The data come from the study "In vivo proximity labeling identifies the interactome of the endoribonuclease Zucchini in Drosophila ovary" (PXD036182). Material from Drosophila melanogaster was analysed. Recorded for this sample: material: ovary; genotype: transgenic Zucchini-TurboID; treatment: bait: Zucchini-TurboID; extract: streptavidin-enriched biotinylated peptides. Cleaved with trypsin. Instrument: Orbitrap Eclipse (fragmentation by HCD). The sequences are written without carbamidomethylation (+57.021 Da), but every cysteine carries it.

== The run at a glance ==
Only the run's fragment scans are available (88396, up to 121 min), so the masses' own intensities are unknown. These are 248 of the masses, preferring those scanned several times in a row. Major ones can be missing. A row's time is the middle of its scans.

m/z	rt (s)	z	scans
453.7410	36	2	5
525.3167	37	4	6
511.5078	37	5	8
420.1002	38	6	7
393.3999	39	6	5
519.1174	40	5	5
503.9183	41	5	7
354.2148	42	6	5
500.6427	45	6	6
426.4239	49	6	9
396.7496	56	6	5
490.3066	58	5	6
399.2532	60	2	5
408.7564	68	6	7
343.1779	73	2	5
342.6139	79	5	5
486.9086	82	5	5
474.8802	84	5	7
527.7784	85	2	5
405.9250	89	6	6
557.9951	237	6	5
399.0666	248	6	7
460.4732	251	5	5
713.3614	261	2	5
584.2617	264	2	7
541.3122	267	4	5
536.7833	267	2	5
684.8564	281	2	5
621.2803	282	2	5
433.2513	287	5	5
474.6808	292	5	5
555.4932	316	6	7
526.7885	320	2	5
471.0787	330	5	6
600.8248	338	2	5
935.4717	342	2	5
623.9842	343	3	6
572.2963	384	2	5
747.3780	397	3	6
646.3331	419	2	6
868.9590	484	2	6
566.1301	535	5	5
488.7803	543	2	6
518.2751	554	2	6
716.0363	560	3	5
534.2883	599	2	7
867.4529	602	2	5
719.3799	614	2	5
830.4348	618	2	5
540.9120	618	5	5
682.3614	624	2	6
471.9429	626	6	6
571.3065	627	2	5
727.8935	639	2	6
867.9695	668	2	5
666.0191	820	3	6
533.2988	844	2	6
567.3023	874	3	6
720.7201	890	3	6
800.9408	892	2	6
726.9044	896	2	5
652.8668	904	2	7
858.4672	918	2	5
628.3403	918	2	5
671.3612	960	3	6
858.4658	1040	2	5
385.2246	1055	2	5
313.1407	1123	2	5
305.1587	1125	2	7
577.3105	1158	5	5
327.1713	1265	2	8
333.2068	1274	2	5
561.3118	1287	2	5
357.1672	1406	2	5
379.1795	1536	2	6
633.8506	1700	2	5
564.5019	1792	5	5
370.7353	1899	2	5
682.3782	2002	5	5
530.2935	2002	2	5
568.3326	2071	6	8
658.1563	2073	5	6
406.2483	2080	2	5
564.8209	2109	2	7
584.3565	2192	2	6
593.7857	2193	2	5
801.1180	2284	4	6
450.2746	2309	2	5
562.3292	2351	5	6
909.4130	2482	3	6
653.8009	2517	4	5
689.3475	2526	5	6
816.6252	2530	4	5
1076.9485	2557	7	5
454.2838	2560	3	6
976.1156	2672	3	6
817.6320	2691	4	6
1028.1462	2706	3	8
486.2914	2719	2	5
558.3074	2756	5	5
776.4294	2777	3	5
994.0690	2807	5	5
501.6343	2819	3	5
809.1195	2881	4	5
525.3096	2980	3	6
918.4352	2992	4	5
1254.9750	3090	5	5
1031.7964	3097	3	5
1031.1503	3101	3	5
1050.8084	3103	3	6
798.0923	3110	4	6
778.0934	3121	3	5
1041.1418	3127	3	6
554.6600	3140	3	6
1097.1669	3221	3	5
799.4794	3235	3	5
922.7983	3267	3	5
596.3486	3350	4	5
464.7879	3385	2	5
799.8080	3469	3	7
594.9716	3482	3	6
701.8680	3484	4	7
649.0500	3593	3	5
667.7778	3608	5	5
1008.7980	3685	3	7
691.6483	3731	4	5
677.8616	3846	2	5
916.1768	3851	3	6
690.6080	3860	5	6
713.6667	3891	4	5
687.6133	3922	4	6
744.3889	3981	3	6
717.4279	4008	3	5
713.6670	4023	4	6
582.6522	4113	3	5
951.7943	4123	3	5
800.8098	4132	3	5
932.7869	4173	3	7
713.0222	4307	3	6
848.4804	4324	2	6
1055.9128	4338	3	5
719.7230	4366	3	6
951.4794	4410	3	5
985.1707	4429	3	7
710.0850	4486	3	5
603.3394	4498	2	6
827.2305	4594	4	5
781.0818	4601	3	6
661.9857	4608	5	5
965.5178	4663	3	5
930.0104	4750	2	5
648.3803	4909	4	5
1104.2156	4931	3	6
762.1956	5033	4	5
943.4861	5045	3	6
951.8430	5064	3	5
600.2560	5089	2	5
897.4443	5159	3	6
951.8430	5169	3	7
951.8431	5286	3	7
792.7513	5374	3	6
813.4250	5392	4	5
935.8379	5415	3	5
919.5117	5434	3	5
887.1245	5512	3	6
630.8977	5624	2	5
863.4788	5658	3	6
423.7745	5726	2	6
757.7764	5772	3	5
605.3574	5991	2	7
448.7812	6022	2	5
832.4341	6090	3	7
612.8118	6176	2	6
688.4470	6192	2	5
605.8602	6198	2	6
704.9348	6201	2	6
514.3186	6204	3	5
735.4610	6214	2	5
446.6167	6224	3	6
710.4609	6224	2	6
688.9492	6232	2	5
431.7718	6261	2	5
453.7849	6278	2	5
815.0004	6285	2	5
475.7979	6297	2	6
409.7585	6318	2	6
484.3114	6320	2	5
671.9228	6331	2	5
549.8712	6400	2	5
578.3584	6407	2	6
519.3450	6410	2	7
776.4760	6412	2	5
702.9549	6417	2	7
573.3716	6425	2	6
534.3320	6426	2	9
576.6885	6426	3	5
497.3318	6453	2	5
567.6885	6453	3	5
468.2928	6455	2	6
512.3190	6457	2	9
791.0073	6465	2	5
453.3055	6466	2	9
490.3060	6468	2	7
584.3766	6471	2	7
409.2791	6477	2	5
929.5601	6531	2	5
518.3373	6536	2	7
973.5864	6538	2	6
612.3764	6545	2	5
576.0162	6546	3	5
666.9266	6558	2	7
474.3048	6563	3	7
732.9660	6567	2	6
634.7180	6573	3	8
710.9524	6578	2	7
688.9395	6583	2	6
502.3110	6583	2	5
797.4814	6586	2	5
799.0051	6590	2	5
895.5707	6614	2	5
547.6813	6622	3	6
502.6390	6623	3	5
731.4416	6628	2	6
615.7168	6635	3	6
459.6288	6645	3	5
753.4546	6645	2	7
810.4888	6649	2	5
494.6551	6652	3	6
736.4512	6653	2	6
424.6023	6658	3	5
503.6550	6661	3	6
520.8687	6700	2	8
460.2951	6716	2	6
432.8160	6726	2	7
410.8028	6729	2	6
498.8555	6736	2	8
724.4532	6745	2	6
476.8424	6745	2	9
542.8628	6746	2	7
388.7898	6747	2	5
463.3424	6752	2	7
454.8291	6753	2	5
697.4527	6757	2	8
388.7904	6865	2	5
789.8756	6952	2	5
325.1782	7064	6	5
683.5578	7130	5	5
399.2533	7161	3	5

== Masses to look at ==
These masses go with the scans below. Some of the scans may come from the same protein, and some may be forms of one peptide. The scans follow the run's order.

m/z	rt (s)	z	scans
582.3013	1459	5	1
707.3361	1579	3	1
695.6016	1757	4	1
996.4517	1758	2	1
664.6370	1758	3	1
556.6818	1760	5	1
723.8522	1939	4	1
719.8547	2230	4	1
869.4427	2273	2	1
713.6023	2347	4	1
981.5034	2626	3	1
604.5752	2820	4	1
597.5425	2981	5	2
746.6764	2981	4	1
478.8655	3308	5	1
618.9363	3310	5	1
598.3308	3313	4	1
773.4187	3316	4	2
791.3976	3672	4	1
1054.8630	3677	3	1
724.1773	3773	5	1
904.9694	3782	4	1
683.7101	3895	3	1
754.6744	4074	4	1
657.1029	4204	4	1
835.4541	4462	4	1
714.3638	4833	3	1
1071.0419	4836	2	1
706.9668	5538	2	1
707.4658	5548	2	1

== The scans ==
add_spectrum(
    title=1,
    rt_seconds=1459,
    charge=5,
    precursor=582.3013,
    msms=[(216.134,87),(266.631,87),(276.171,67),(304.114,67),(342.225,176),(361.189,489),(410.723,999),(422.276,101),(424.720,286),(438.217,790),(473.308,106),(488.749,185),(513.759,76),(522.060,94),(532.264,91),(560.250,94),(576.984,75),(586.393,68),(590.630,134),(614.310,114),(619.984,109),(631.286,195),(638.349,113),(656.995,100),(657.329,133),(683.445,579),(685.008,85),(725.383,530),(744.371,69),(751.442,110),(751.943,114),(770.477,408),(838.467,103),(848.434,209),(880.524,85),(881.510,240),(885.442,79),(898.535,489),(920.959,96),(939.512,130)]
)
Peak labels: {"422.28": "y3", "638.35": "y5", "725.38": "y6", "838.47": "y7", "939.51": "y8", "560.25": "b5", "631.29": "b6", "744.37": "b7", "885.44": "b16++", "590.63": "b16+++", "920.96": "b17++", "614.31": "b17+++", "657.00": "b18+++", "304.11": "internal STD", "657.33": "b18+++ 13C"}
Best hit: GKDCVAIATDHRFGIQAQTISTDFKK - high, 90%
Protein: Proteasome subunit beta type-3 (Prosbeta3, Q9XYN7)

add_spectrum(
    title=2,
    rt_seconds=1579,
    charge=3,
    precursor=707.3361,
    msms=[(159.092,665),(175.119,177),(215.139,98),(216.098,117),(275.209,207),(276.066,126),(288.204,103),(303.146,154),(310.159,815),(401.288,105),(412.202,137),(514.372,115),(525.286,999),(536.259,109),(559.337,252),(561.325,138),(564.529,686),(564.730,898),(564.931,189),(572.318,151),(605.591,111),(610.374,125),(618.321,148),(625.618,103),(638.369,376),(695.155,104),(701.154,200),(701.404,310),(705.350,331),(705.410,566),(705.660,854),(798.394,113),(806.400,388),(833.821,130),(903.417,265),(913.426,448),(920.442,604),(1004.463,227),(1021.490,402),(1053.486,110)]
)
Peak labels: {"275.21": "y2", "618.32": "y5", "705.35": "y6", "806.40": "y7", "920.44": "y8", "1021.49": "y9", "525.29": "b3", "638.37": "b4", "798.39": "b5", "913.43": "b6", "903.42": "y8-NH3", "1004.46": "y9-NH3", "610.37": "a4", "216.10": "internal TN", "276.07": "internal CD", "412.20": "internal GK[+226.0776]", "159.09": "imm. W"}
Best hit: LGK[+226.0776]ICDWTNTSNNDKK - low, 45%
Protein: Eukaryotic translation initiation factor 3 subunit D-1 (eIF3d1, Q9VCK0), if the peptide is right

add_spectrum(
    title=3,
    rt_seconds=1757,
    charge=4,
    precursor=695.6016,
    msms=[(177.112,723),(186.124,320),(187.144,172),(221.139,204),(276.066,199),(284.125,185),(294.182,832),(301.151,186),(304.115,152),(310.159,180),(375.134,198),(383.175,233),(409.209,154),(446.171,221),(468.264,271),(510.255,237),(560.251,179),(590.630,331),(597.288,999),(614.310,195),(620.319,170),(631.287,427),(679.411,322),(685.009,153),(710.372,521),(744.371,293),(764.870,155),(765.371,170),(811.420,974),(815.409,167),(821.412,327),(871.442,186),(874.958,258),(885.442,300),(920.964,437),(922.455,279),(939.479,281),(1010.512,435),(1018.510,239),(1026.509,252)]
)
Against scan 1, the neutral mass is about 128.09 Da lighter. Recurring here: scan 1's b5, b6, b7, b16++, b16+++, b17++ and b17+++. Shifted by that mass: scan 1's y3 to 294.18 (y2 here), y5 to 510.26 (y4 here), y6 to 597.29 (y5 here), y7 to 710.37 (y6 here), y8 to 811.42 (y7 here).
Peak labels: {"294.18": "y2", "409.21": "y3", "510.26": "y4", "597.29": "y5", "710.37": "y6", "811.42": "y7", "939.48": "y8", "1010.51": "y9", "874.96": "y15++", "1018.51": "y18++", "186.12": "b2", "301.15": "b3", "560.25": "b5", "631.29": "b6", "744.37": "b7", "815.41": "b8", "764.87": "b14++", "821.41": "b15++", "885.44": "b16++", "590.63": "b16+++", "920.96": "b17++", "614.31": "b17+++", "922.46": "y8-NH3", "284.13": "b3-NH3", "1026.51": "b19-H2O++", "276.07": "internal DC", "304.12": "internal STD", "375.13": "internal DCV", "446.17": "internal DCVA", "765.37": "b14++ 13C"}
Best hit: GKDCVAIATDHRFGIQAQTISTDFK - very high, 99%
Protein: Proteasome subunit beta type-3 (Prosbeta3, Q9XYN7)

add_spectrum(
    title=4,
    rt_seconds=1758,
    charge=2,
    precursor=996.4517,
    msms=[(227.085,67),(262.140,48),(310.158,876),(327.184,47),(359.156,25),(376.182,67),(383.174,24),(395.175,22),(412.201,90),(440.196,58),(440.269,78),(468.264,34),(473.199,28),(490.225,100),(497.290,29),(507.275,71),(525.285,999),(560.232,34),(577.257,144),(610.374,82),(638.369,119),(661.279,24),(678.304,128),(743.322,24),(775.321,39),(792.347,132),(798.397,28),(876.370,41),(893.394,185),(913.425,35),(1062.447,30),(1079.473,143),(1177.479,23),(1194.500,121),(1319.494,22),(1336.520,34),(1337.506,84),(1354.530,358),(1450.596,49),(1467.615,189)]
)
Peak labels: {"262.14": "y2", "376.18": "y3", "490.23": "y4", "577.26": "y5", "678.30": "y6", "792.35": "y7", "893.39": "y8", "1079.47": "y9", "1194.50": "y10", "1354.53": "y11", "1467.62": "y12", "525.29": "b3", "638.37": "b4", "798.40": "b5", "913.43": "b6", "359.16": "y3-NH3", "473.20": "y4-NH3", "560.23": "y5-NH3", "661.28": "y6-NH3", "775.32": "y7-NH3", "876.37": "y8-NH3", "1062.45": "y9-NH3", "1177.48": "y10-NH3", "1336.52": "y11-H2O", "1337.51": "y11-NH3", "1450.60": "y12-NH3", "507.28": "b3-H2O", "743.32": "b11-NH3++", "497.29": "a3", "610.37": "a4", "412.20": "internal GK[+226.0776]", "440.27": "internal K[+226.0776]I-CO", "468.26": "internal K[+226.0776]I"}
Best hit: LGK[+226.0776]ICDWTNTSNNDK - high, 90%
Protein: Eukaryotic translation initiation factor 3 subunit D-1 (eIF3d1, Q9VCK0)

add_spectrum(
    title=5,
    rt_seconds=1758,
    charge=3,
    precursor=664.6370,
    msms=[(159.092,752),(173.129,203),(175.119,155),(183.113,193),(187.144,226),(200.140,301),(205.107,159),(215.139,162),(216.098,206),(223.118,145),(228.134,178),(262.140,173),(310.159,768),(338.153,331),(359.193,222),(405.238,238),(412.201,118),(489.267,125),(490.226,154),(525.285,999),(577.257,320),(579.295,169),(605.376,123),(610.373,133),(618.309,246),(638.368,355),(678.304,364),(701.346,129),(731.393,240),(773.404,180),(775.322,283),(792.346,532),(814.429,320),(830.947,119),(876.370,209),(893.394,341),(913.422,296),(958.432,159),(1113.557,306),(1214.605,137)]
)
The same neutral mass as scan 4, in a different charge state and at about the same time. The peaks in common include scan 4's b4, b6, y2, y4, y5, y6, y7 and y8.
Peak labels: {"262.14": "y2", "490.23": "y4", "577.26": "y5", "678.30": "y6", "792.35": "y7", "893.39": "y8", "525.29": "b3", "638.37": "b4", "913.42": "b6", "775.32": "y7-NH3", "876.37": "y8-NH3", "610.37": "a4", "216.10": "internal TN", "412.20": "internal GK[+226.0776]", "159.09": "imm. W"}
Best hit: LGK[+226.0776]ICDWTNTSNNDK - high, 90%
Protein: Eukaryotic translation initiation factor 3 subunit D-1 (eIF3d1, Q9VCK0)

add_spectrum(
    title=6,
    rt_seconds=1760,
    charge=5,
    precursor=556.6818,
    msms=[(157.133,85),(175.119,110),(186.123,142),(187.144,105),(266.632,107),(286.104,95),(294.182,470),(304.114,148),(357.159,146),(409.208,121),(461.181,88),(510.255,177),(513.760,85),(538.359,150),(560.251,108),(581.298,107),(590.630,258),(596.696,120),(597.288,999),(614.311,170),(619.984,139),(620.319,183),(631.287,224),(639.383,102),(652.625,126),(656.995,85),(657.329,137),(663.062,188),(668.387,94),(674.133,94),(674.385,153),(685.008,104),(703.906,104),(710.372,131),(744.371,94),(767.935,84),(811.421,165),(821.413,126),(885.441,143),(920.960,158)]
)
Same neutral mass as scan 3, in a different charge state and at about the same time. The peaks in common include scan 3's b17++, b17+++, y2, y3, y4, y5, y6 and y7.
Peak labels: {"294.18": "y2", "409.21": "y3", "510.26": "y4", "597.29": "y5", "710.37": "y6", "811.42": "y7", "186.12": "b2", "461.18": "b4", "560.25": "b5", "631.29": "b6", "744.37": "b7", "821.41": "b15++", "885.44": "b16++", "590.63": "b16+++", "920.96": "b17++", "614.31": "b17+++", "657.00": "b18+++", "286.10": "internal STD-H2O", "304.11": "internal STD", "657.33": "b18+++ 13C"}
Best hit: GKDCVAIATDHRFGIQAQTISTDFK - very high, 99%
Protein: Proteasome subunit beta type-3 (Prosbeta3, Q9XYN7)

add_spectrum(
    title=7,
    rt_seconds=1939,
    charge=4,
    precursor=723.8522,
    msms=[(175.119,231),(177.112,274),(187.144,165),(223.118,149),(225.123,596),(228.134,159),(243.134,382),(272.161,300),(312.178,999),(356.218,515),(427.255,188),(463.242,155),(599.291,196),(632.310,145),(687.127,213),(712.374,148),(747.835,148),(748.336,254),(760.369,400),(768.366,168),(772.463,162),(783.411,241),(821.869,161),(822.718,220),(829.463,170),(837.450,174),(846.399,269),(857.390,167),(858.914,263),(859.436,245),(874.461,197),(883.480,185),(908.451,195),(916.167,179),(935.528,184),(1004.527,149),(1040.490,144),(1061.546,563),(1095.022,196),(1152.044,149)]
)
Peak labels: {"175.12": "y1", "312.18": "y2", "599.29": "y5", "712.37": "y6", "783.41": "y7", "858.91": "y15++", "908.45": "y16++", "1095.02": "y20++", "1152.04": "y21++", "768.37": "y21+++", "822.72": "y22+++", "846.40": "y23+++", "243.13": "b2", "356.22": "b3", "427.26": "b4", "225.12": "b2-H2O", "859.44": "b16-H2O++"}
Best hit: [+42.0106]-SILAYNGGCVVAM[+15.9949]RGKDCVAIATDHR - high, 90%
Protein: Proteasome subunit beta type-3 (Prosbeta3, Q9XYN7)

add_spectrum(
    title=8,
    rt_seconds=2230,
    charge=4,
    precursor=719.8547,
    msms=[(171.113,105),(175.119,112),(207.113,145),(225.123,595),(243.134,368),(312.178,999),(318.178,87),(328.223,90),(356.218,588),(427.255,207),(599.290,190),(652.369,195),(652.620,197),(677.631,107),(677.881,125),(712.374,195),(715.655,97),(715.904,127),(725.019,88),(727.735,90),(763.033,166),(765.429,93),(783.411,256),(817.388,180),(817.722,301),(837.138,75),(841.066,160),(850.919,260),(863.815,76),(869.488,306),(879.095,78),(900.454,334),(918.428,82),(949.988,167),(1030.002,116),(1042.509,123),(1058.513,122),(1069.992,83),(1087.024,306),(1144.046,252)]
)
Against scan 7, this peptide measures about 15.99 Da lighter. The peaks in common include scan 7's b2, b3, b4, y1, y2, y5, y6 and y7. Moved by the same mass, divided by the ion's charge: scan 7's y15++ to 850.92, y16++ to 900.45, y20++ to 1087.02, y21++ to 1144.05, y21+++ to 763.03.
Peak labels: {"175.12": "y1", "312.18": "y2", "599.29": "y5", "712.37": "y6", "783.41": "y7", "1042.51": "y9", "850.92": "y15++", "900.45": "y16++", "949.99": "y17++", "1030.00": "y18++", "1058.51": "y19++", "1087.02": "y20++", "725.02": "y20+++", "1144.05": "y21++", "763.03": "y21+++", "817.39": "y22+++", "841.07": "y23+++", "243.13": "b2", "356.22": "b3", "427.26": "b4", "225.12": "b2-H2O", "328.22": "a3", "171.11": "internal VA", "817.72": "y22+++ 13C"}
Best hit: [+42.0106]-SILAYNGGCVVAMRGKDCVAIATDHR - very high, 99%
Protein: Proteasome subunit beta type-3 (Prosbeta3, Q9XYN7)

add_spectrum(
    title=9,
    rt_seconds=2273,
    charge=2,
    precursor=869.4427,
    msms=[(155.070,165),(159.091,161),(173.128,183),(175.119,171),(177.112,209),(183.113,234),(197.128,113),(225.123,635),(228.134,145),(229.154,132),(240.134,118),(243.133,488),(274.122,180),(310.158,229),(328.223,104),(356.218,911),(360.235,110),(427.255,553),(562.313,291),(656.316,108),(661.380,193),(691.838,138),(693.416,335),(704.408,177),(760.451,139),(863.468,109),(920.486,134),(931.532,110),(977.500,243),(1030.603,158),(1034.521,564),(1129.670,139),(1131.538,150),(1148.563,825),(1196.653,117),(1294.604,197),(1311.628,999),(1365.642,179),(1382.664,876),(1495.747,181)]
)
Against scan 8, the neutral mass is about 1138.52 Da lighter. Shared peaks include that scan's b2, b3 and b4.
Peak labels: {"360.24": "y3", "562.31": "y5", "661.38": "y6", "760.45": "y7", "920.49": "y8", "977.50": "y9", "1034.52": "y10", "1148.56": "y11", "1311.63": "y12", "656.32": "y12++", "1382.66": "y13", "691.84": "y13++", "1495.75": "y14", "243.13": "b2", "356.22": "b3", "427.26": "b4", "1131.54": "y11-NH3", "1294.60": "y12-NH3", "1365.64": "y13-NH3", "225.12": "b2-H2O", "328.22": "a3"}
Best hit: [+42.0106]-SILAYNGGCVVAMRGK - very high, 99%
Protein: Proteasome subunit beta type-3 (Prosbeta3, Q9XYN7)

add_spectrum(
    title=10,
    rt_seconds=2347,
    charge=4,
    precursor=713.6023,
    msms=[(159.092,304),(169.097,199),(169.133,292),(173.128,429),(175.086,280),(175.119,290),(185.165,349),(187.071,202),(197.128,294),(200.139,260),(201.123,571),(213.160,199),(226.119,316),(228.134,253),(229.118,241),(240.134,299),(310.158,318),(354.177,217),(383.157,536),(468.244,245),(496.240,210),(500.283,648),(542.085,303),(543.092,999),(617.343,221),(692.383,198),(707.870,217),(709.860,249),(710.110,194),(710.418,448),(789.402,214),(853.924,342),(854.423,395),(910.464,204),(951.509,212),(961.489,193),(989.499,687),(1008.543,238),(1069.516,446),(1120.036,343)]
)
Peak labels: {"1008.54": "y8", "707.87": "y11++", "789.40": "y12++", "853.92": "y13++", "910.46": "y14++", "989.50": "y16++", "1069.52": "y17++", "1120.04": "y18++", "187.07": "b2", "383.16": "b4-H2O", "496.24": "b5-H2O", "854.42": "y13++ 13C"}
Best hit: EGVDIVTCGTLEYYDKTYDRINVK - high, 90%
Protein: Eukaryotic translation initiation factor 3 subunit D-1 (eIF3d1, Q9VCK0)

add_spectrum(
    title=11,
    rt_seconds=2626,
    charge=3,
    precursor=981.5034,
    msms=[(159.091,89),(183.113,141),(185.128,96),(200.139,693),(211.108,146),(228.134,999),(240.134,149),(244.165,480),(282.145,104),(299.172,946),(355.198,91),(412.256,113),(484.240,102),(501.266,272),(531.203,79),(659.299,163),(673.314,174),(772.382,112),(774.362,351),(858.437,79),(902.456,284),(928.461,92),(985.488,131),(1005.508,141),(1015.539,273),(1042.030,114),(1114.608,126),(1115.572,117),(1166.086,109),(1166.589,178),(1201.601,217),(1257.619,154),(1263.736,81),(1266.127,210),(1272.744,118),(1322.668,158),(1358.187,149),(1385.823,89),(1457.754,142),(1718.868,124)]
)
Peak labels: {"244.17": "y2", "501.27": "y4", "673.31": "y6", "774.36": "y7", "902.46": "y8", "1015.54": "y9", "1114.61": "y10", "1457.75": "y13", "1718.87": "y15", "928.46": "y16++", "985.49": "y17++", "1042.03": "y18++", "1115.57": "y19++", "1166.09": "y20++", "1201.60": "y21++", "1266.13": "y22++", "1322.67": "y23++", "1358.19": "y24++", "228.13": "b2", "299.17": "b3", "412.26": "b4", "355.20": "y3-H2O", "484.24": "y4-NH3", "1257.62": "y22-NH3++", "211.11": "b2-NH3", "282.15": "b3-NH3", "200.14": "a2", "185.13": "internal LA", "1166.59": "y20++ 13C"}
Best hit: NLAIEATFINHNFSQQVLKTGDQEPK - very high, 99%
Protein: Eukaryotic translation initiation factor 3 subunit D-1 (eIF3d1, Q9VCK0)

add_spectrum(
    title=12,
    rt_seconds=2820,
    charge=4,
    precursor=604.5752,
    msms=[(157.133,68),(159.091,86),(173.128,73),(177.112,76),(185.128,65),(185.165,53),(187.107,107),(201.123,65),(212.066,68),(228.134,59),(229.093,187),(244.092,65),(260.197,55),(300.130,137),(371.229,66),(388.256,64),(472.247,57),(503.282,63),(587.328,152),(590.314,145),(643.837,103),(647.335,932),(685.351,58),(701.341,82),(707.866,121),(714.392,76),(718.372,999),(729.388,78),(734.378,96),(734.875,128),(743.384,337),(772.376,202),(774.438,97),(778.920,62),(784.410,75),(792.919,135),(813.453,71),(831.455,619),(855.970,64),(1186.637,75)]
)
Peak labels: {"260.20": "y2", "388.26": "y3", "503.28": "y4", "590.31": "y5", "647.34": "y6", "718.37": "y7", "831.46": "y8", "229.09": "b2", "300.13": "b3", "701.34": "b6", "772.38": "b7", "643.84": "b11++", "707.87": "b12++", "472.25": "b12+++", "743.38": "b13++", "792.92": "b14++", "371.23": "y3-NH3", "813.45": "y8-H2O", "212.07": "b2-NH3", "734.38": "b13-H2O++", "734.88": "b13-NH3++", "784.41": "b14-NH3++", "157.13": "internal LA-CO", "173.13": "internal TV-CO", "185.13": "internal LA", "201.12": "internal TV", "228.13": "internal VQ", "244.09": "internal DQ", "159.09": "imm. W"}
Best hit: NNACKLAKWTVQAVLAGSDQLK - very high, 99%
Protein: Eukaryotic translation initiation factor 3 subunit D-1 (eIF3d1, Q9VCK0)

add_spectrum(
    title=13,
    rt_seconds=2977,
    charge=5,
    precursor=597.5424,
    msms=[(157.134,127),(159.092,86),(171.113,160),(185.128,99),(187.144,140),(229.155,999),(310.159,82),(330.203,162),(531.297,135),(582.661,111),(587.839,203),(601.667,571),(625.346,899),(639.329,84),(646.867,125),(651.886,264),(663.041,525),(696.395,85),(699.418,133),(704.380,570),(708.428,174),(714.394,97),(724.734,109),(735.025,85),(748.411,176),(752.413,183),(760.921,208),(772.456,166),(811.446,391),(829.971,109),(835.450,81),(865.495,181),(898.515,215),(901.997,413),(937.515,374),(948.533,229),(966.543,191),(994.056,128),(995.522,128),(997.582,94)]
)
Peak labels: {"531.30": "y9++", "587.84": "y10++", "651.89": "y11++", "708.43": "y12++", "772.46": "y13++", "829.97": "y14++", "582.66": "y15+++", "902.00": "y16++", "601.67": "y16+++", "937.52": "y17++", "625.35": "y17+++", "994.06": "y18++", "663.04": "y18+++", "185.13": "b2", "699.42": "b6", "898.52": "b8", "997.58": "b9", "157.13": "a2", "171.11": "internal AV", "159.09": "imm. W"}
Best hit: LAKWTVQAVLAGSDQLKLGYVSRINPR - very high, 99%
Protein: Eukaryotic translation initiation factor 3 subunit D-1 (eIF3d1, Q9VCK0)

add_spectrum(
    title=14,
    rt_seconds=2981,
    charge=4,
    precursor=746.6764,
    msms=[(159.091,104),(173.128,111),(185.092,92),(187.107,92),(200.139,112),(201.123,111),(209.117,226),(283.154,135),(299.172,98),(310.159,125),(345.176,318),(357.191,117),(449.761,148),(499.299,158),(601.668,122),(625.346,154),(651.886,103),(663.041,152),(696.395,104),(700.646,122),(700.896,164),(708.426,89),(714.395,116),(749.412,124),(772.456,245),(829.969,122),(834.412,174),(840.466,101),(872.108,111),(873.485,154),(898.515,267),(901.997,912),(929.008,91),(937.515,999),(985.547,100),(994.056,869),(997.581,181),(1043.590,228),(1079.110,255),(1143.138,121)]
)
The same neutral mass as scan 13, in a different charge state and at about the same time. Shared peaks include scan 13's y13++, y14++, y16++, y16+++, y17++, y17+++, y18++ and y18+++.
Peak labels: {"651.89": "y11++", "708.43": "y12++", "772.46": "y13++", "829.97": "y14++", "873.49": "y15++", "902.00": "y16++", "601.67": "y16+++", "937.52": "y17++", "625.35": "y17+++", "994.06": "y18++", "663.04": "y18+++", "1043.59": "y19++", "1079.11": "y20++", "1143.14": "y21++", "700.65": "y25++++", "499.30": "b4", "898.52": "b8", "449.76": "b8++", "997.58": "b9", "929.01": "y17-NH3++", "985.55": "y18-NH3++", "173.13": "internal TV-CO", "187.11": "internal VS", "200.14": "internal AK", "201.12": "internal TV", "299.17": "internal VQA", "159.09": "imm. W", "700.90": "y25++++ 13C"}
Best hit: LAKWTVQAVLAGSDQLKLGYVSRINPR - high, 90%
Protein: Eukaryotic translation initiation factor 3 subunit D-1 (eIF3d1, Q9VCK0)

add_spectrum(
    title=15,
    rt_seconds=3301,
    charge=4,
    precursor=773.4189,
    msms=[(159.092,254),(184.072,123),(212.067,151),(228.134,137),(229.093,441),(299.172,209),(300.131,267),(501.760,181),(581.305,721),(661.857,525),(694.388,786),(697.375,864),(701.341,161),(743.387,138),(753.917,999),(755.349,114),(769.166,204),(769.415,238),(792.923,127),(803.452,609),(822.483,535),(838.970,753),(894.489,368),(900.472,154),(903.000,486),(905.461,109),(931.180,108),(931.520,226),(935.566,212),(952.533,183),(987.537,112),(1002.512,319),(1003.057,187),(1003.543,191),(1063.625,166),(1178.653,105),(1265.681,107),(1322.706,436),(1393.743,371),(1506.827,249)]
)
Against scan 12, this peptide measures about 675.37 Da heavier. Recurring here: that scan's b2, b3, b6, b13++ and b14++. Shifted by that mass: that scan's y2 to 935.57 (y8 here), y3 to 1063.63 (y9 here), y4 to 1178.65 (y10 here), y5 to 1265.68 (y11 here), y6 to 1322.71 (y12 here).
Peak labels: {"581.31": "y5", "694.39": "y6", "822.48": "y7", "935.57": "y8", "1063.63": "y9", "1178.65": "y10", "1265.68": "y11", "1322.71": "y12", "661.86": "y12++", "1393.74": "y13", "697.38": "y13++", "1506.83": "y14", "753.92": "y14++", "803.45": "y15++", "838.97": "y16++", "903.00": "y17++", "952.53": "y18++", "1003.06": "y19++", "931.18": "y25+++", "229.09": "b2", "300.13": "b3", "701.34": "b6", "900.47": "b8", "743.39": "b13++", "792.92": "b14++", "894.49": "y17-NH3++", "212.07": "b2-NH3", "755.35": "b7-NH3", "769.17": "parent-NH3++++", "228.13": "internal VQ", "299.17": "internal VQA", "159.09": "imm. W", "769.42": "parent-NH3++++ 13C", "931.52": "y25+++ 13C"}
Best hit: NNACKLAKWTVQAVLAGSDQLKLGYVSR - very high, 99%
Protein: Eukaryotic translation initiation factor 3 subunit D-1 (eIF3d1, Q9VCK0)

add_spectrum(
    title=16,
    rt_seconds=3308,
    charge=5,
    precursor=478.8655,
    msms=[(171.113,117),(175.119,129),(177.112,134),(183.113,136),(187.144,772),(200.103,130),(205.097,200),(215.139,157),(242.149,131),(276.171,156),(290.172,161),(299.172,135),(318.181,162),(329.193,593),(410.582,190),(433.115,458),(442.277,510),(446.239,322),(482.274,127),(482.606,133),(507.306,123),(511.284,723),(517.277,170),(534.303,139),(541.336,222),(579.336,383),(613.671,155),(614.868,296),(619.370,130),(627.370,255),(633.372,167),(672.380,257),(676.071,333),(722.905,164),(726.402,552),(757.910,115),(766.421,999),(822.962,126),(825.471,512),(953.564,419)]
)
Peak labels: {"175.12": "y1", "329.19": "y3", "442.28": "y4", "579.34": "y5", "290.17": "y5++", "726.40": "y6", "825.47": "y7", "953.56": "y8", "541.34": "y9++", "614.87": "y10++", "672.38": "y11++", "722.91": "y12++", "482.27": "y12+++", "766.42": "y13++", "511.28": "y13+++", "822.96": "y14++", "205.10": "b2", "318.18": "b3", "446.24": "b4", "517.28": "b5", "757.91": "y13-NH3++", "171.11": "internal GI", "187.14": "internal TI-CO", "200.10": "internal QA", "215.14": "internal TI", "242.15": "internal IQ", "276.17": "internal FK", "299.17": "internal GIQ", "482.61": "y12+++ 13C"}
Best hit: FGIQAQTISTDFKKVFHIGPR - very high, 99%
Protein: Proteasome subunit beta type-3 (Prosbeta3, Q9XYN7)

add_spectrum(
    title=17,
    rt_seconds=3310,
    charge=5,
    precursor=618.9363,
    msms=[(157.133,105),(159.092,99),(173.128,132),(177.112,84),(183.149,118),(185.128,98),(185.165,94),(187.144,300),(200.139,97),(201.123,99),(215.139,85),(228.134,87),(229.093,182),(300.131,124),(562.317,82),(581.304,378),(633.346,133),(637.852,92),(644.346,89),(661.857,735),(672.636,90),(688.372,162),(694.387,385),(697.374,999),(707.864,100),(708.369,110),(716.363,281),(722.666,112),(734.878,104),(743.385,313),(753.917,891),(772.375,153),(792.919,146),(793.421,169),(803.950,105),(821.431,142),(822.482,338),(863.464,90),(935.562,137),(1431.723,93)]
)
Same neutral mass as scan 15, in a different charge state and at about the same time. Shared peaks include scan 15's b14++, y5, y6, y7, y8, y12++, y13++ and y14++.
Peak labels: {"581.30": "y5", "694.39": "y6", "822.48": "y7", "935.56": "y8", "633.35": "y11++", "661.86": "y12++", "697.37": "y13++", "753.92": "y14++", "229.09": "b2", "300.13": "b3", "772.38": "b7", "707.86": "b12++", "743.39": "b13++", "792.92": "b14++", "688.37": "y13-H2O++", "734.88": "b13-NH3++", "157.13": "internal LA-CO", "173.13": "internal TV-CO", "185.13": "internal LA", "200.14": "internal AK", "201.12": "internal TV", "228.13": "internal VQ", "159.09": "imm. W", "708.37": "b12++ 13C", "793.42": "b14++ 13C"}
Best hit: NNACKLAKWTVQAVLAGSDQLKLGYVSR - high, 90%
Protein: Eukaryotic translation initiation factor 3 subunit D-1 (eIF3d1, Q9VCK0)

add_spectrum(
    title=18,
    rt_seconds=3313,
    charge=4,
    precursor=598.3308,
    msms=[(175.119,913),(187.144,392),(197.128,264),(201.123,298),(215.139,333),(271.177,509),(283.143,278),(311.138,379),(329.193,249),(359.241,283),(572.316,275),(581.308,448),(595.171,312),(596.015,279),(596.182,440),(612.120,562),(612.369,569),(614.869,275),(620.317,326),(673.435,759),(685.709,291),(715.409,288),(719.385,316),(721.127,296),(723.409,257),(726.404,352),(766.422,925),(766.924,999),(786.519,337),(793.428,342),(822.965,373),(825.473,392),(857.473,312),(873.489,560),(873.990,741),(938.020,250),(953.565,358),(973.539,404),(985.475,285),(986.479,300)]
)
The same neutral mass as scan 16, at another charge and at about the same time. The peaks in common include scan 16's y1, y3, y6, y7, y8, y10++, y13++ and y14++.
Peak labels: {"175.12": "y1", "329.19": "y3", "726.40": "y6", "825.47": "y7", "953.57": "y8", "614.87": "y10++", "766.42": "y13++", "822.97": "y14++", "873.49": "y15++", "766.92": "y13++ 13C", "873.99": "y15++ 13C"}
Best hit: FGIQAQTISTDFKKVFHIGPR - high, 90%
Protein: Proteasome subunit beta type-3 (Prosbeta3, Q9XYN7)

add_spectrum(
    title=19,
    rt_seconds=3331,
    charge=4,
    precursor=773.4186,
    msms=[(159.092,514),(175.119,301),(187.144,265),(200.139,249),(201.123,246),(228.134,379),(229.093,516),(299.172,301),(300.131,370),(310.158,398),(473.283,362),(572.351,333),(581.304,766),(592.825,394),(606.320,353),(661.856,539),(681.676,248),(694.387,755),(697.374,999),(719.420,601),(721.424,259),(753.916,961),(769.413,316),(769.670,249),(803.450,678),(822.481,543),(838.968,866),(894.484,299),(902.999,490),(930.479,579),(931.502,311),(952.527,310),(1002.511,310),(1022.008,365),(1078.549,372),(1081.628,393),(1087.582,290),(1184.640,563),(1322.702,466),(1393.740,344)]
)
The same neutral mass as scan 17, in a different charge state and at about the same time. The peaks in common include that scan's b2, b3, y5, y6, y7, y12++, y13++ and y14++.
Peak labels: {"175.12": "y1", "581.30": "y5", "694.39": "y6", "822.48": "y7", "1322.70": "y12", "661.86": "y12++", "1393.74": "y13", "697.37": "y13++", "753.92": "y14++", "803.45": "y15++", "838.97": "y16++", "903.00": "y17++", "952.53": "y18++", "229.09": "b2", "300.13": "b3", "1078.55": "b20++", "894.48": "y17-NH3++", "1087.58": "y20-NH3++", "200.14": "internal AK", "201.12": "internal TV", "228.13": "internal VQ", "299.17": "internal VQA", "159.09": "imm. W"}
Best hit: NNACKLAKWTVQAVLAGSDQLKLGYVSR - very high, 99%
Protein: Eukaryotic translation initiation factor 3 subunit D-1 (eIF3d1, Q9VCK0)

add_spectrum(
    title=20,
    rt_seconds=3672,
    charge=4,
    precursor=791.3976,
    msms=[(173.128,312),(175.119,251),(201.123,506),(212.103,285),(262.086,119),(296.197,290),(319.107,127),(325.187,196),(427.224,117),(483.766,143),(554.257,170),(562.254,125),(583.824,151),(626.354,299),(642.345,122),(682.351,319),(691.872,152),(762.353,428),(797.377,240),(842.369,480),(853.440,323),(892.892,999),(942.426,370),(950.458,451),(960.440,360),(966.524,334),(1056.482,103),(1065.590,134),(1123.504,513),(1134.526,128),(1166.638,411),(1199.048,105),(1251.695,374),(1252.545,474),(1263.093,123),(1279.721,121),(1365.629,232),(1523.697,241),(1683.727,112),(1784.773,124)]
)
Peak labels: {"175.12": "y1", "554.26": "y4", "682.35": "y5", "797.38": "y6", "960.44": "y7", "1123.50": "y8", "562.25": "y8++", "1252.55": "y9", "1365.63": "y10", "1523.70": "y12", "762.35": "y12++", "1683.73": "y13", "842.37": "y13++", "1784.77": "y14", "892.89": "y14++", "942.43": "y15++", "1056.48": "y17++", "1134.53": "y19++", "1199.05": "y20++", "1263.09": "y21++", "950.46": "y24+++", "201.12": "b2", "1166.64": "b11", "583.82": "b11++", "1279.72": "b12", "296.20": "b3-H2O", "173.13": "a2", "212.10": "internal PN", "262.09": "internal TC", "319.11": "internal TCG", "325.19": "internal LPN"}
Best hit: LSLPNIKEGVDIVTCGTLEYYDKTYDR - very high, 99%
Protein: Eukaryotic translation initiation factor 3 subunit D-1 (eIF3d1, Q9VCK0)

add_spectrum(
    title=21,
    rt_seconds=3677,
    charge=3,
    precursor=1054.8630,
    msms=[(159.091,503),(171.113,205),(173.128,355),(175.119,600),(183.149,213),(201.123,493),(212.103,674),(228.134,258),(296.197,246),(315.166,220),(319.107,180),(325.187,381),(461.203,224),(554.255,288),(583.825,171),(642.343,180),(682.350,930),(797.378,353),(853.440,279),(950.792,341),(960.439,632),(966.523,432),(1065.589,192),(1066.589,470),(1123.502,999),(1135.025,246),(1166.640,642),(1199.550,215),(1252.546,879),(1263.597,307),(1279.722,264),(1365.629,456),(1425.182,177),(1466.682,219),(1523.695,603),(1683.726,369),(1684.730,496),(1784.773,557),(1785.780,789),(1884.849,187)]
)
The same neutral mass as scan 20, in a different charge state and at about the same time. Recurring here: scan 20's y6, y7, y8, y9, y10, y12, y13 and y14.
Peak labels: {"175.12": "y1", "554.26": "y4", "682.35": "y5", "797.38": "y6", "960.44": "y7", "1123.50": "y8", "1252.55": "y9", "1365.63": "y10", "1466.68": "y11", "1523.70": "y12", "1683.73": "y13", "1784.77": "y14", "1425.18": "y24++", "201.12": "b2", "1166.64": "b11", "583.83": "b11++", "1279.72": "b12", "296.20": "b3-H2O", "173.13": "a2", "212.10": "internal PN", "228.13": "internal NI", "315.17": "internal KEG", "319.11": "internal TCG", "325.19": "internal LPN", "1684.73": "y13 13C", "1785.78": "y14 13C"}
Best hit: LSLPNIKEGVDIVTCGTLEYYDKTYDR - very high, 99%
Protein: Eukaryotic translation initiation factor 3 subunit D-1 (eIF3d1, Q9VCK0)

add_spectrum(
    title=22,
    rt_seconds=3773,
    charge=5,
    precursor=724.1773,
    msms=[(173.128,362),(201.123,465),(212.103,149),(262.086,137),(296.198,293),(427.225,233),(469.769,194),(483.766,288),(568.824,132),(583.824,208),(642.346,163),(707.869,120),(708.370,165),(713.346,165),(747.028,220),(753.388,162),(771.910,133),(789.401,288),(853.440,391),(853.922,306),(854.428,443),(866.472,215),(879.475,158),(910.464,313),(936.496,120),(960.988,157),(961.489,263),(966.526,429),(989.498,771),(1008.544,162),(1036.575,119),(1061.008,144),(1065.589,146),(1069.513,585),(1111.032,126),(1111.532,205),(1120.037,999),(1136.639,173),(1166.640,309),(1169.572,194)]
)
Compared with scan 21, the neutral mass is about 454.28 Da heavier. Recurring here: that scan's b2, b11 and b11++. Shifted by that mass: that scan's y4 to 1008.54 (y8 here), y5 to 1136.64 (y9 here).
Peak labels: {"1008.54": "y8", "1136.64": "y9", "568.82": "y9++", "707.87": "y11++", "789.40": "y12++", "853.92": "y13++", "910.46": "y14++", "960.99": "y15++", "989.50": "y16++", "1069.51": "y17++", "713.35": "y17+++", "1120.04": "y18++", "747.03": "y18+++", "1169.57": "y19++", "201.12": "b2", "1166.64": "b11", "583.82": "b11++", "1061.01": "y17-NH3++", "1111.03": "y18-H2O++", "1111.53": "y18-NH3++", "296.20": "b3-H2O", "173.13": "a2", "212.10": "internal PN", "262.09": "internal TC", "708.37": "y11++ 13C", "854.43": "y13++ 13C", "961.49": "y15++ 13C"}
Best hit: LSLPNIKEGVDIVTCGTLEYYDKTYDRINVK - high, 90%
Protein: Eukaryotic translation initiation factor 3 subunit D-1 (eIF3d1, Q9VCK0)

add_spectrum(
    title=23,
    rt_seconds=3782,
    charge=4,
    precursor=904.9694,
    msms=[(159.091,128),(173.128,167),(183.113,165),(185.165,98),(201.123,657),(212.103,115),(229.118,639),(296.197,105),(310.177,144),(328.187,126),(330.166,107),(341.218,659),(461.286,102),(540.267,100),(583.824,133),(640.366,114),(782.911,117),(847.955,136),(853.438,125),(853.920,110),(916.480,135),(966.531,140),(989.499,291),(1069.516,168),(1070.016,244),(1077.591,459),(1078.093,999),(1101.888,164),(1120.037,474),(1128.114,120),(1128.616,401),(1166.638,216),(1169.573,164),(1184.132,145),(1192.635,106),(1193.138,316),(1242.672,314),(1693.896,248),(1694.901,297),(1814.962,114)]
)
Same neutral mass as scan 22, at another charge and at about the same time. Recurring here: that scan's b2, b11, b11++, y13++, y16++, y17++, y18++ and y19++.
Peak labels: {"853.92": "y13++", "989.50": "y16++", "1069.52": "y17++", "1120.04": "y18++", "1169.57": "y19++", "1101.89": "y28+++", "201.12": "b2", "1166.64": "b11", "583.82": "b11++", "640.37": "b12++", "183.11": "b2-H2O", "296.20": "b3-H2O", "173.13": "a2", "328.19": "internal VDI", "1070.02": "y17++ 13C"}
Best hit: LSLPNIKEGVDIVTCGTLEYYDKTYDRINVK - high, 90%
Protein: Eukaryotic translation initiation factor 3 subunit D-1 (eIF3d1, Q9VCK0)

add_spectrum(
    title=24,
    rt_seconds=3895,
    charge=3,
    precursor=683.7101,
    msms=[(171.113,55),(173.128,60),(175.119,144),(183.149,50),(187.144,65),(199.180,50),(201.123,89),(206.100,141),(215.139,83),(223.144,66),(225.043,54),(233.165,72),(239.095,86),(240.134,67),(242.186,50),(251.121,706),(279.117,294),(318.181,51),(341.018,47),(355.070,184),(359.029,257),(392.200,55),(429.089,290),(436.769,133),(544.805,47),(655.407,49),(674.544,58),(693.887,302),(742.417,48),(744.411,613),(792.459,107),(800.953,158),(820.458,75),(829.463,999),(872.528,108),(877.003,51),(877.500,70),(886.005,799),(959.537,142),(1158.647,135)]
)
Peak labels: {"175.12": "y1", "872.53": "y7", "436.77": "y7++", "544.81": "y9++", "693.89": "y12++", "744.41": "y13++", "800.95": "y14++", "829.46": "y15++", "886.01": "y16++", "959.54": "y17++", "279.12": "b2", "392.20": "b3", "742.42": "y6-NH3", "820.46": "y15-H2O++", "877.00": "y16-H2O++", "877.50": "y16-NH3++", "251.12": "a2", "171.11": "internal LG", "173.13": "internal TV-CO", "187.14": "internal LT-CO", "201.12": "internal TV", "215.14": "internal LT", "318.18": "internal FLG"}
Best hit: MFLGLTGLQTDILTVRDR - very high, 99%
Protein: Proteasome subunit beta type-3 (Prosbeta3, Q9XYN7)

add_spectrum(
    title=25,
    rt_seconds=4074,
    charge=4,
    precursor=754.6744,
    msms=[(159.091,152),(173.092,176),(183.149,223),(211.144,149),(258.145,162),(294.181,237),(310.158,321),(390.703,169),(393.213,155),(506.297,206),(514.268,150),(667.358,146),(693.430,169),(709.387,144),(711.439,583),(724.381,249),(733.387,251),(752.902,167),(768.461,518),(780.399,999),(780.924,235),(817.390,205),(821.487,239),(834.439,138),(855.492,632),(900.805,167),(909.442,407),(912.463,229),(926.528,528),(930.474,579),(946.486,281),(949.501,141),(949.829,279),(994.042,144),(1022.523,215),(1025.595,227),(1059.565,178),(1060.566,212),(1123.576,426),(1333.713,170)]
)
Peak labels: {"711.44": "y7", "768.46": "y8", "855.49": "y9", "926.53": "y10", "1025.60": "y11", "709.39": "y21+++", "693.43": "y7-H2O", "393.21": "b4-H2O", "506.30": "b5-H2O", "173.09": "a2", "258.15": "internal VAS"}
Best hit: EAPILVVAPHSSYVDSILVVASGPPSIVAK - low, 60%
Protein: Lysophosphatidylcholine acyltransferase (LPCAT, Q0KHU5), if the peptide is right

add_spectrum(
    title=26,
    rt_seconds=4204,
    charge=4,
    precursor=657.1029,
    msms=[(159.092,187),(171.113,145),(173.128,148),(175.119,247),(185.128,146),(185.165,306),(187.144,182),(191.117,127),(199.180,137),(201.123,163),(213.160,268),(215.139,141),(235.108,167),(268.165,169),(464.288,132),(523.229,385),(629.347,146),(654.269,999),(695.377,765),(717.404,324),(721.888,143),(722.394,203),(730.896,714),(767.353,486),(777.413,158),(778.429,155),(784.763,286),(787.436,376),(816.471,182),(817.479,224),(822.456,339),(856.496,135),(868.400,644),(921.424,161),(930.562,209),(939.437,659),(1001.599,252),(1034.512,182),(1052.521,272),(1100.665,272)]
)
Peak labels: {"175.12": "y1", "523.23": "y4", "654.27": "y5", "767.35": "y6", "868.40": "y7", "939.44": "y8", "1052.52": "y9", "856.50": "b8", "695.38": "b13++", "730.90": "b14++", "787.44": "b15++", "921.42": "y8-H2O", "1034.51": "y9-H2O", "629.35": "b12-NH3++", "721.89": "b14-H2O++", "778.43": "b15-H2O++", "173.13": "internal LS-CO", "185.13": "internal AI", "187.14": "internal TI-CO", "201.12": "internal LS", "215.14": "internal TI", "722.39": "b14-H2O++ 13C"}
Best hit: RLSKTVGNVFATDAILATIMCSTR - high, 90%
Protein: Eukaryotic translation initiation factor 3 subunit D-1 (eIF3d1, Q9VCK0)

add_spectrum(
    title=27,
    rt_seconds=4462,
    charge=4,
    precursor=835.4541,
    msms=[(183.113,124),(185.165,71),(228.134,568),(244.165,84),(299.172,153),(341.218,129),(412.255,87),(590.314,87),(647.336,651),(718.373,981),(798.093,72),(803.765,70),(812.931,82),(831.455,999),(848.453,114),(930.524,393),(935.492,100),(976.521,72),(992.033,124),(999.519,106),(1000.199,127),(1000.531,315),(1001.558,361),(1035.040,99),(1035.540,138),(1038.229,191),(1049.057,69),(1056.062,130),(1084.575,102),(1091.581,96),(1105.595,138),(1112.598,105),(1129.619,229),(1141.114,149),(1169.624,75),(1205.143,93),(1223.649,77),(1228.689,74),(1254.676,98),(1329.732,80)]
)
Against scan 12, the neutral mass is about 923.52 Da heavier. Shared peaks include scan 12's y5, y6, y7 and y8. Shifted by that mass, divided by the ion's charge: that scan's b3 to 1223.65 (b12 here), b11++ to 1105.60 (b20++ here), b12++ to 1169.62 (b21++ here), b13++ to 1205.14 (b22++ here), b14++ to 1254.68 (b23++ here).
Peak labels: {"590.31": "y5", "647.34": "y6", "718.37": "y7", "831.46": "y8", "930.52": "y9", "1001.56": "y10", "1129.62": "y11", "1228.69": "y12", "1329.73": "y13", "976.52": "y26+++", "1000.20": "y27+++", "228.13": "b3", "341.22": "b4", "412.26": "b5", "1223.65": "b12", "812.93": "b15++", "848.45": "b16++", "1056.06": "b19++", "1105.60": "b20++", "1169.62": "b21++", "1205.14": "b22++", "803.77": "b22+++", "1254.68": "b23++", "1112.60": "y11-NH3", "299.17": "internal LAN", "1000.53": "y27+++ 13C"}
Best hit: GAVLANELRNNACKLAKWTVQAVLAGSDQLK - very high, 99%
Protein: Eukaryotic translation initiation factor 3 subunit D-1 (eIF3d1, Q9VCK0)

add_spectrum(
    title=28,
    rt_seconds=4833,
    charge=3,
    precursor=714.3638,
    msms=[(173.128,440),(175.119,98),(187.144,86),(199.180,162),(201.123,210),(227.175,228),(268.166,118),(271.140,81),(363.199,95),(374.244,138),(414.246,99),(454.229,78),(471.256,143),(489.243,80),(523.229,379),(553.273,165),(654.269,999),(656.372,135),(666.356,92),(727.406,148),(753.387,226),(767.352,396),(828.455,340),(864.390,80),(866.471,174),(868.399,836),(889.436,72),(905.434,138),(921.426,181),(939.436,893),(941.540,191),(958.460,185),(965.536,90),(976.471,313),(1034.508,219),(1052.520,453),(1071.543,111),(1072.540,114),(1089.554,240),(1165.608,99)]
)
Relative to scan 26, this peptide measures about 484.31 Da lighter. The peaks in common include scan 26's y1, y4, y5, y6, y7, y8 and y9.
Peak labels: {"175.12": "y1", "363.20": "y3", "523.23": "y4", "654.27": "y5", "767.35": "y6", "868.40": "y7", "939.44": "y8", "1052.52": "y9", "1165.61": "y10", "201.12": "b2", "471.26": "b5", "905.43": "b9", "976.47": "b10", "1089.55": "b11", "921.43": "y8-H2O", "1034.51": "y9-H2O", "454.23": "b5-NH3", "958.46": "b10-H2O", "1071.54": "b11-H2O", "173.13": "a2", "271.14": "internal VGN", "1072.54": "b11-H2O 13C"}
Best hit: TVGNVFATDAILATIMCSTR - very high, 99%
Protein: Eukaryotic translation initiation factor 3 subunit D-1 (eIF3d1, Q9VCK0)
Looks chimeric with: LLFLLTALEPAAR (2+, m/z 714.44): b2 227.18, b3 374.24, y4 414.25, y6 656.37, y7 727.41, y8 828.46, y9 941.54

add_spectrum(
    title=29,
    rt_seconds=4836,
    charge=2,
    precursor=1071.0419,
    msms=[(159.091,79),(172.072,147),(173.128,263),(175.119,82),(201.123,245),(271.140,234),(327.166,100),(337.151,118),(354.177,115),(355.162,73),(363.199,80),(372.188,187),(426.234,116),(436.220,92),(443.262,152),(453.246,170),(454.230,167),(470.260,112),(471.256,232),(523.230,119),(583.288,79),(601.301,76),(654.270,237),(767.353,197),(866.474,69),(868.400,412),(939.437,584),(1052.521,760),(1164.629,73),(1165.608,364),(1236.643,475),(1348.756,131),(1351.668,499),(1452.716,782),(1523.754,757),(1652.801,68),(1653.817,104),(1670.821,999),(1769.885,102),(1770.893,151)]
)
Same neutral mass as scan 28, at another charge and at about the same time. The peaks in common include scan 28's y3, y4, y5, y6, y7, y8, y9 and y10.
Peak labels: {"175.12": "y1", "363.20": "y3", "523.23": "y4", "654.27": "y5", "767.35": "y6", "868.40": "y7", "939.44": "y8", "1052.52": "y9", "1165.61": "y10", "1236.64": "y11", "1351.67": "y12", "1452.72": "y13", "1523.75": "y14", "1670.82": "y15", "1769.89": "y16", "201.12": "b2", "372.19": "b4", "471.26": "b5", "1652.80": "y15-H2O", "354.18": "b4-H2O", "355.16": "b4-NH3", "453.25": "b5-H2O", "454.23": "b5-NH3", "601.30": "b6-NH3", "173.13": "a2", "443.26": "a5", "172.07": "internal GN", "271.14": "internal VGN", "1653.82": "y15-H2O 13C", "1770.89": "y16 13C"}
Best hit: TVGNVFATDAILATIMCSTR - very high, 99%
Protein: Eukaryotic translation initiation factor 3 subunit D-1 (eIF3d1, Q9VCK0)

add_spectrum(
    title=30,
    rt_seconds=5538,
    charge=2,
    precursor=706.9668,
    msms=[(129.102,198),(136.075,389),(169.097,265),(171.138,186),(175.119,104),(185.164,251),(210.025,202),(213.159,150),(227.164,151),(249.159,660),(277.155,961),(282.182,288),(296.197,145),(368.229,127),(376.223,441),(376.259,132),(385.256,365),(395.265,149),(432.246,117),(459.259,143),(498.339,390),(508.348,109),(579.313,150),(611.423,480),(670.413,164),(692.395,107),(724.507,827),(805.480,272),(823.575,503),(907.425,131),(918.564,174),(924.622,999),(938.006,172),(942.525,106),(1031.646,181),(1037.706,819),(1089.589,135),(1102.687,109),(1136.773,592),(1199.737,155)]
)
Peak labels: {"175.12": "y1", "385.26": "y3", "498.34": "y4", "611.42": "y5", "724.51": "y6", "823.58": "y7", "924.62": "y8", "1037.71": "y9", "1136.77": "y10", "277.16": "b2", "376.22": "b3", "368.23": "y3-NH3", "249.16": "a2", "136.08": "imm. Y"}
Best hit: IYVLTVLLLPIR - very high, 99%
Protein: Lysophosphatidylcholine acyltransferase (LPCAT, Q0KHU5)
Looks chimeric with: IVPALILLFDGLK (2+, m/z 706.45): b2 213.16, y4 432.25, y5 579.31, y6 692.40, y7 805.48, y8 918.56, y9 1031.65, y10 1102.69, y11 1199.74

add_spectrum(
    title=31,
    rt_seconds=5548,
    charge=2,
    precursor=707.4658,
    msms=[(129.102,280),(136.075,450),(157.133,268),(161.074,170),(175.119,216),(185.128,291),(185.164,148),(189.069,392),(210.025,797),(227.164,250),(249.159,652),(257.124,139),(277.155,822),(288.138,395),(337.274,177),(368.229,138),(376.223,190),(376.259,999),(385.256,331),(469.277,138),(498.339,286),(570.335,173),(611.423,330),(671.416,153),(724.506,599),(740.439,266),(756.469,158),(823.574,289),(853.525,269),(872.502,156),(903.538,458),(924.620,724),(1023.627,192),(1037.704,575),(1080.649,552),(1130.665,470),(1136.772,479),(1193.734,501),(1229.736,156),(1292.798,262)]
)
Peak labels: {"175.12": "y1", "385.26": "y3", "498.34": "y4", "611.42": "y5", "724.51": "y6", "823.57": "y7", "924.62": "y8", "1037.70": "y9", "1136.77": "y10", "277.16": "b2", "376.22": "b3", "368.23": "y3-NH3", "671.42": "b6-H2O", "249.16": "a2", "136.08": "imm. Y"}
Best hit: IYVLTVLLLPIR with an M+1 precursor - very high, 99%
Protein: Lysophosphatidylcholine acyltransferase (LPCAT, Q0KHU5)

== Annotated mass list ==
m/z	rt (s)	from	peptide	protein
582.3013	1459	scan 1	GKDCVAIATDHRFGIQAQTISTDFKK	Prosbeta3
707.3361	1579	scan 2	LGK[+226.0776]ICDWTNTSNNDKK (only a guess)	eIF3d1, if the peptide is right
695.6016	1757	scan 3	GKDCVAIATDHRFGIQAQTISTDFK	Prosbeta3
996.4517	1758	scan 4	LGK[+226.0776]ICDWTNTSNNDK	eIF3d1
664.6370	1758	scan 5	LGK[+226.0776]ICDWTNTSNNDK	eIF3d1
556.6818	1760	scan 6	GKDCVAIATDHRFGIQAQTISTDFK	Prosbeta3
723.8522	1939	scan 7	[+42.0106]-SILAYNGGCVVAM[+15.9949]RGKDCVAIATDHR	Prosbeta3
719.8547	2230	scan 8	[+42.0106]-SILAYNGGCVVAMRGKDCVAIATDHR	Prosbeta3
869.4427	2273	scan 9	[+42.0106]-SILAYNGGCVVAMRGK	Prosbeta3
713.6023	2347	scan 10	EGVDIVTCGTLEYYDKTYDRINVK	eIF3d1
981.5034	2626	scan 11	NLAIEATFINHNFSQQVLKTGDQEPK	eIF3d1
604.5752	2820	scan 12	NNACKLAKWTVQAVLAGSDQLK	eIF3d1
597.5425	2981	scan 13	LAKWTVQAVLAGSDQLKLGYVSRINPR	eIF3d1
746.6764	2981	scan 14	LAKWTVQAVLAGSDQLKLGYVSRINPR	eIF3d1
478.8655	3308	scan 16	FGIQAQTISTDFKKVFHIGPR	Prosbeta3
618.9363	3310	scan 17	NNACKLAKWTVQAVLAGSDQLKLGYVSR	eIF3d1
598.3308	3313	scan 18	FGIQAQTISTDFKKVFHIGPR	Prosbeta3
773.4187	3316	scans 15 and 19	NNACKLAKWTVQAVLAGSDQLKLGYVSR	eIF3d1
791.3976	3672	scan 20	LSLPNIKEGVDIVTCGTLEYYDKTYDR	eIF3d1
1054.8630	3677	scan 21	LSLPNIKEGVDIVTCGTLEYYDKTYDR	eIF3d1
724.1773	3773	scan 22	LSLPNIKEGVDIVTCGTLEYYDKTYDRINVK	eIF3d1
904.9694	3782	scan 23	LSLPNIKEGVDIVTCGTLEYYDKTYDRINVK	eIF3d1
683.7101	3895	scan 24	MFLGLTGLQTDILTVRDR	Prosbeta3
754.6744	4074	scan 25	EAPILVVAPHSSYVDSILVVASGPPSIVAK (uncertain)	LPCAT, if the peptide is right
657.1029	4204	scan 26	RLSKTVGNVFATDAILATIMCSTR	eIF3d1
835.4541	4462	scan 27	GAVLANELRNNACKLAKWTVQAVLAGSDQLK	eIF3d1
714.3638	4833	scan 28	TVGNVFATDAILATIMCSTR	eIF3d1
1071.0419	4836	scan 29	TVGNVFATDAILATIMCSTR	eIF3d1
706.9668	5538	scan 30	IYVLTVLLLPIR	LPCAT
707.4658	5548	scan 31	IYVLTVLLLPIR with an M+1 precursor	LPCAT

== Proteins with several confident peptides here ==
- Scans 1, 3, 6, 7, 8, 9, 16, 18 and 24: 6 peptides of Proteasome subunit beta type-3 (Prosbeta3, Q9XYN7). These scans cover residues 2-66 of its 205 residues.
- Scans 4, 5, 10, 11, 12, 13, 14, 15, 17, 19, 20, 21, 22, 23, 26, 27, 28 and 29: 11 peptides of Eukaryotic translation initiation factor 3 subunit D-1 (eIF3d1, Q9VCK0). These scans cover residues 49-63, 188-218, 243-266, 317-342 and 425-465 of its 560 residues. Scan 2 may belong here too.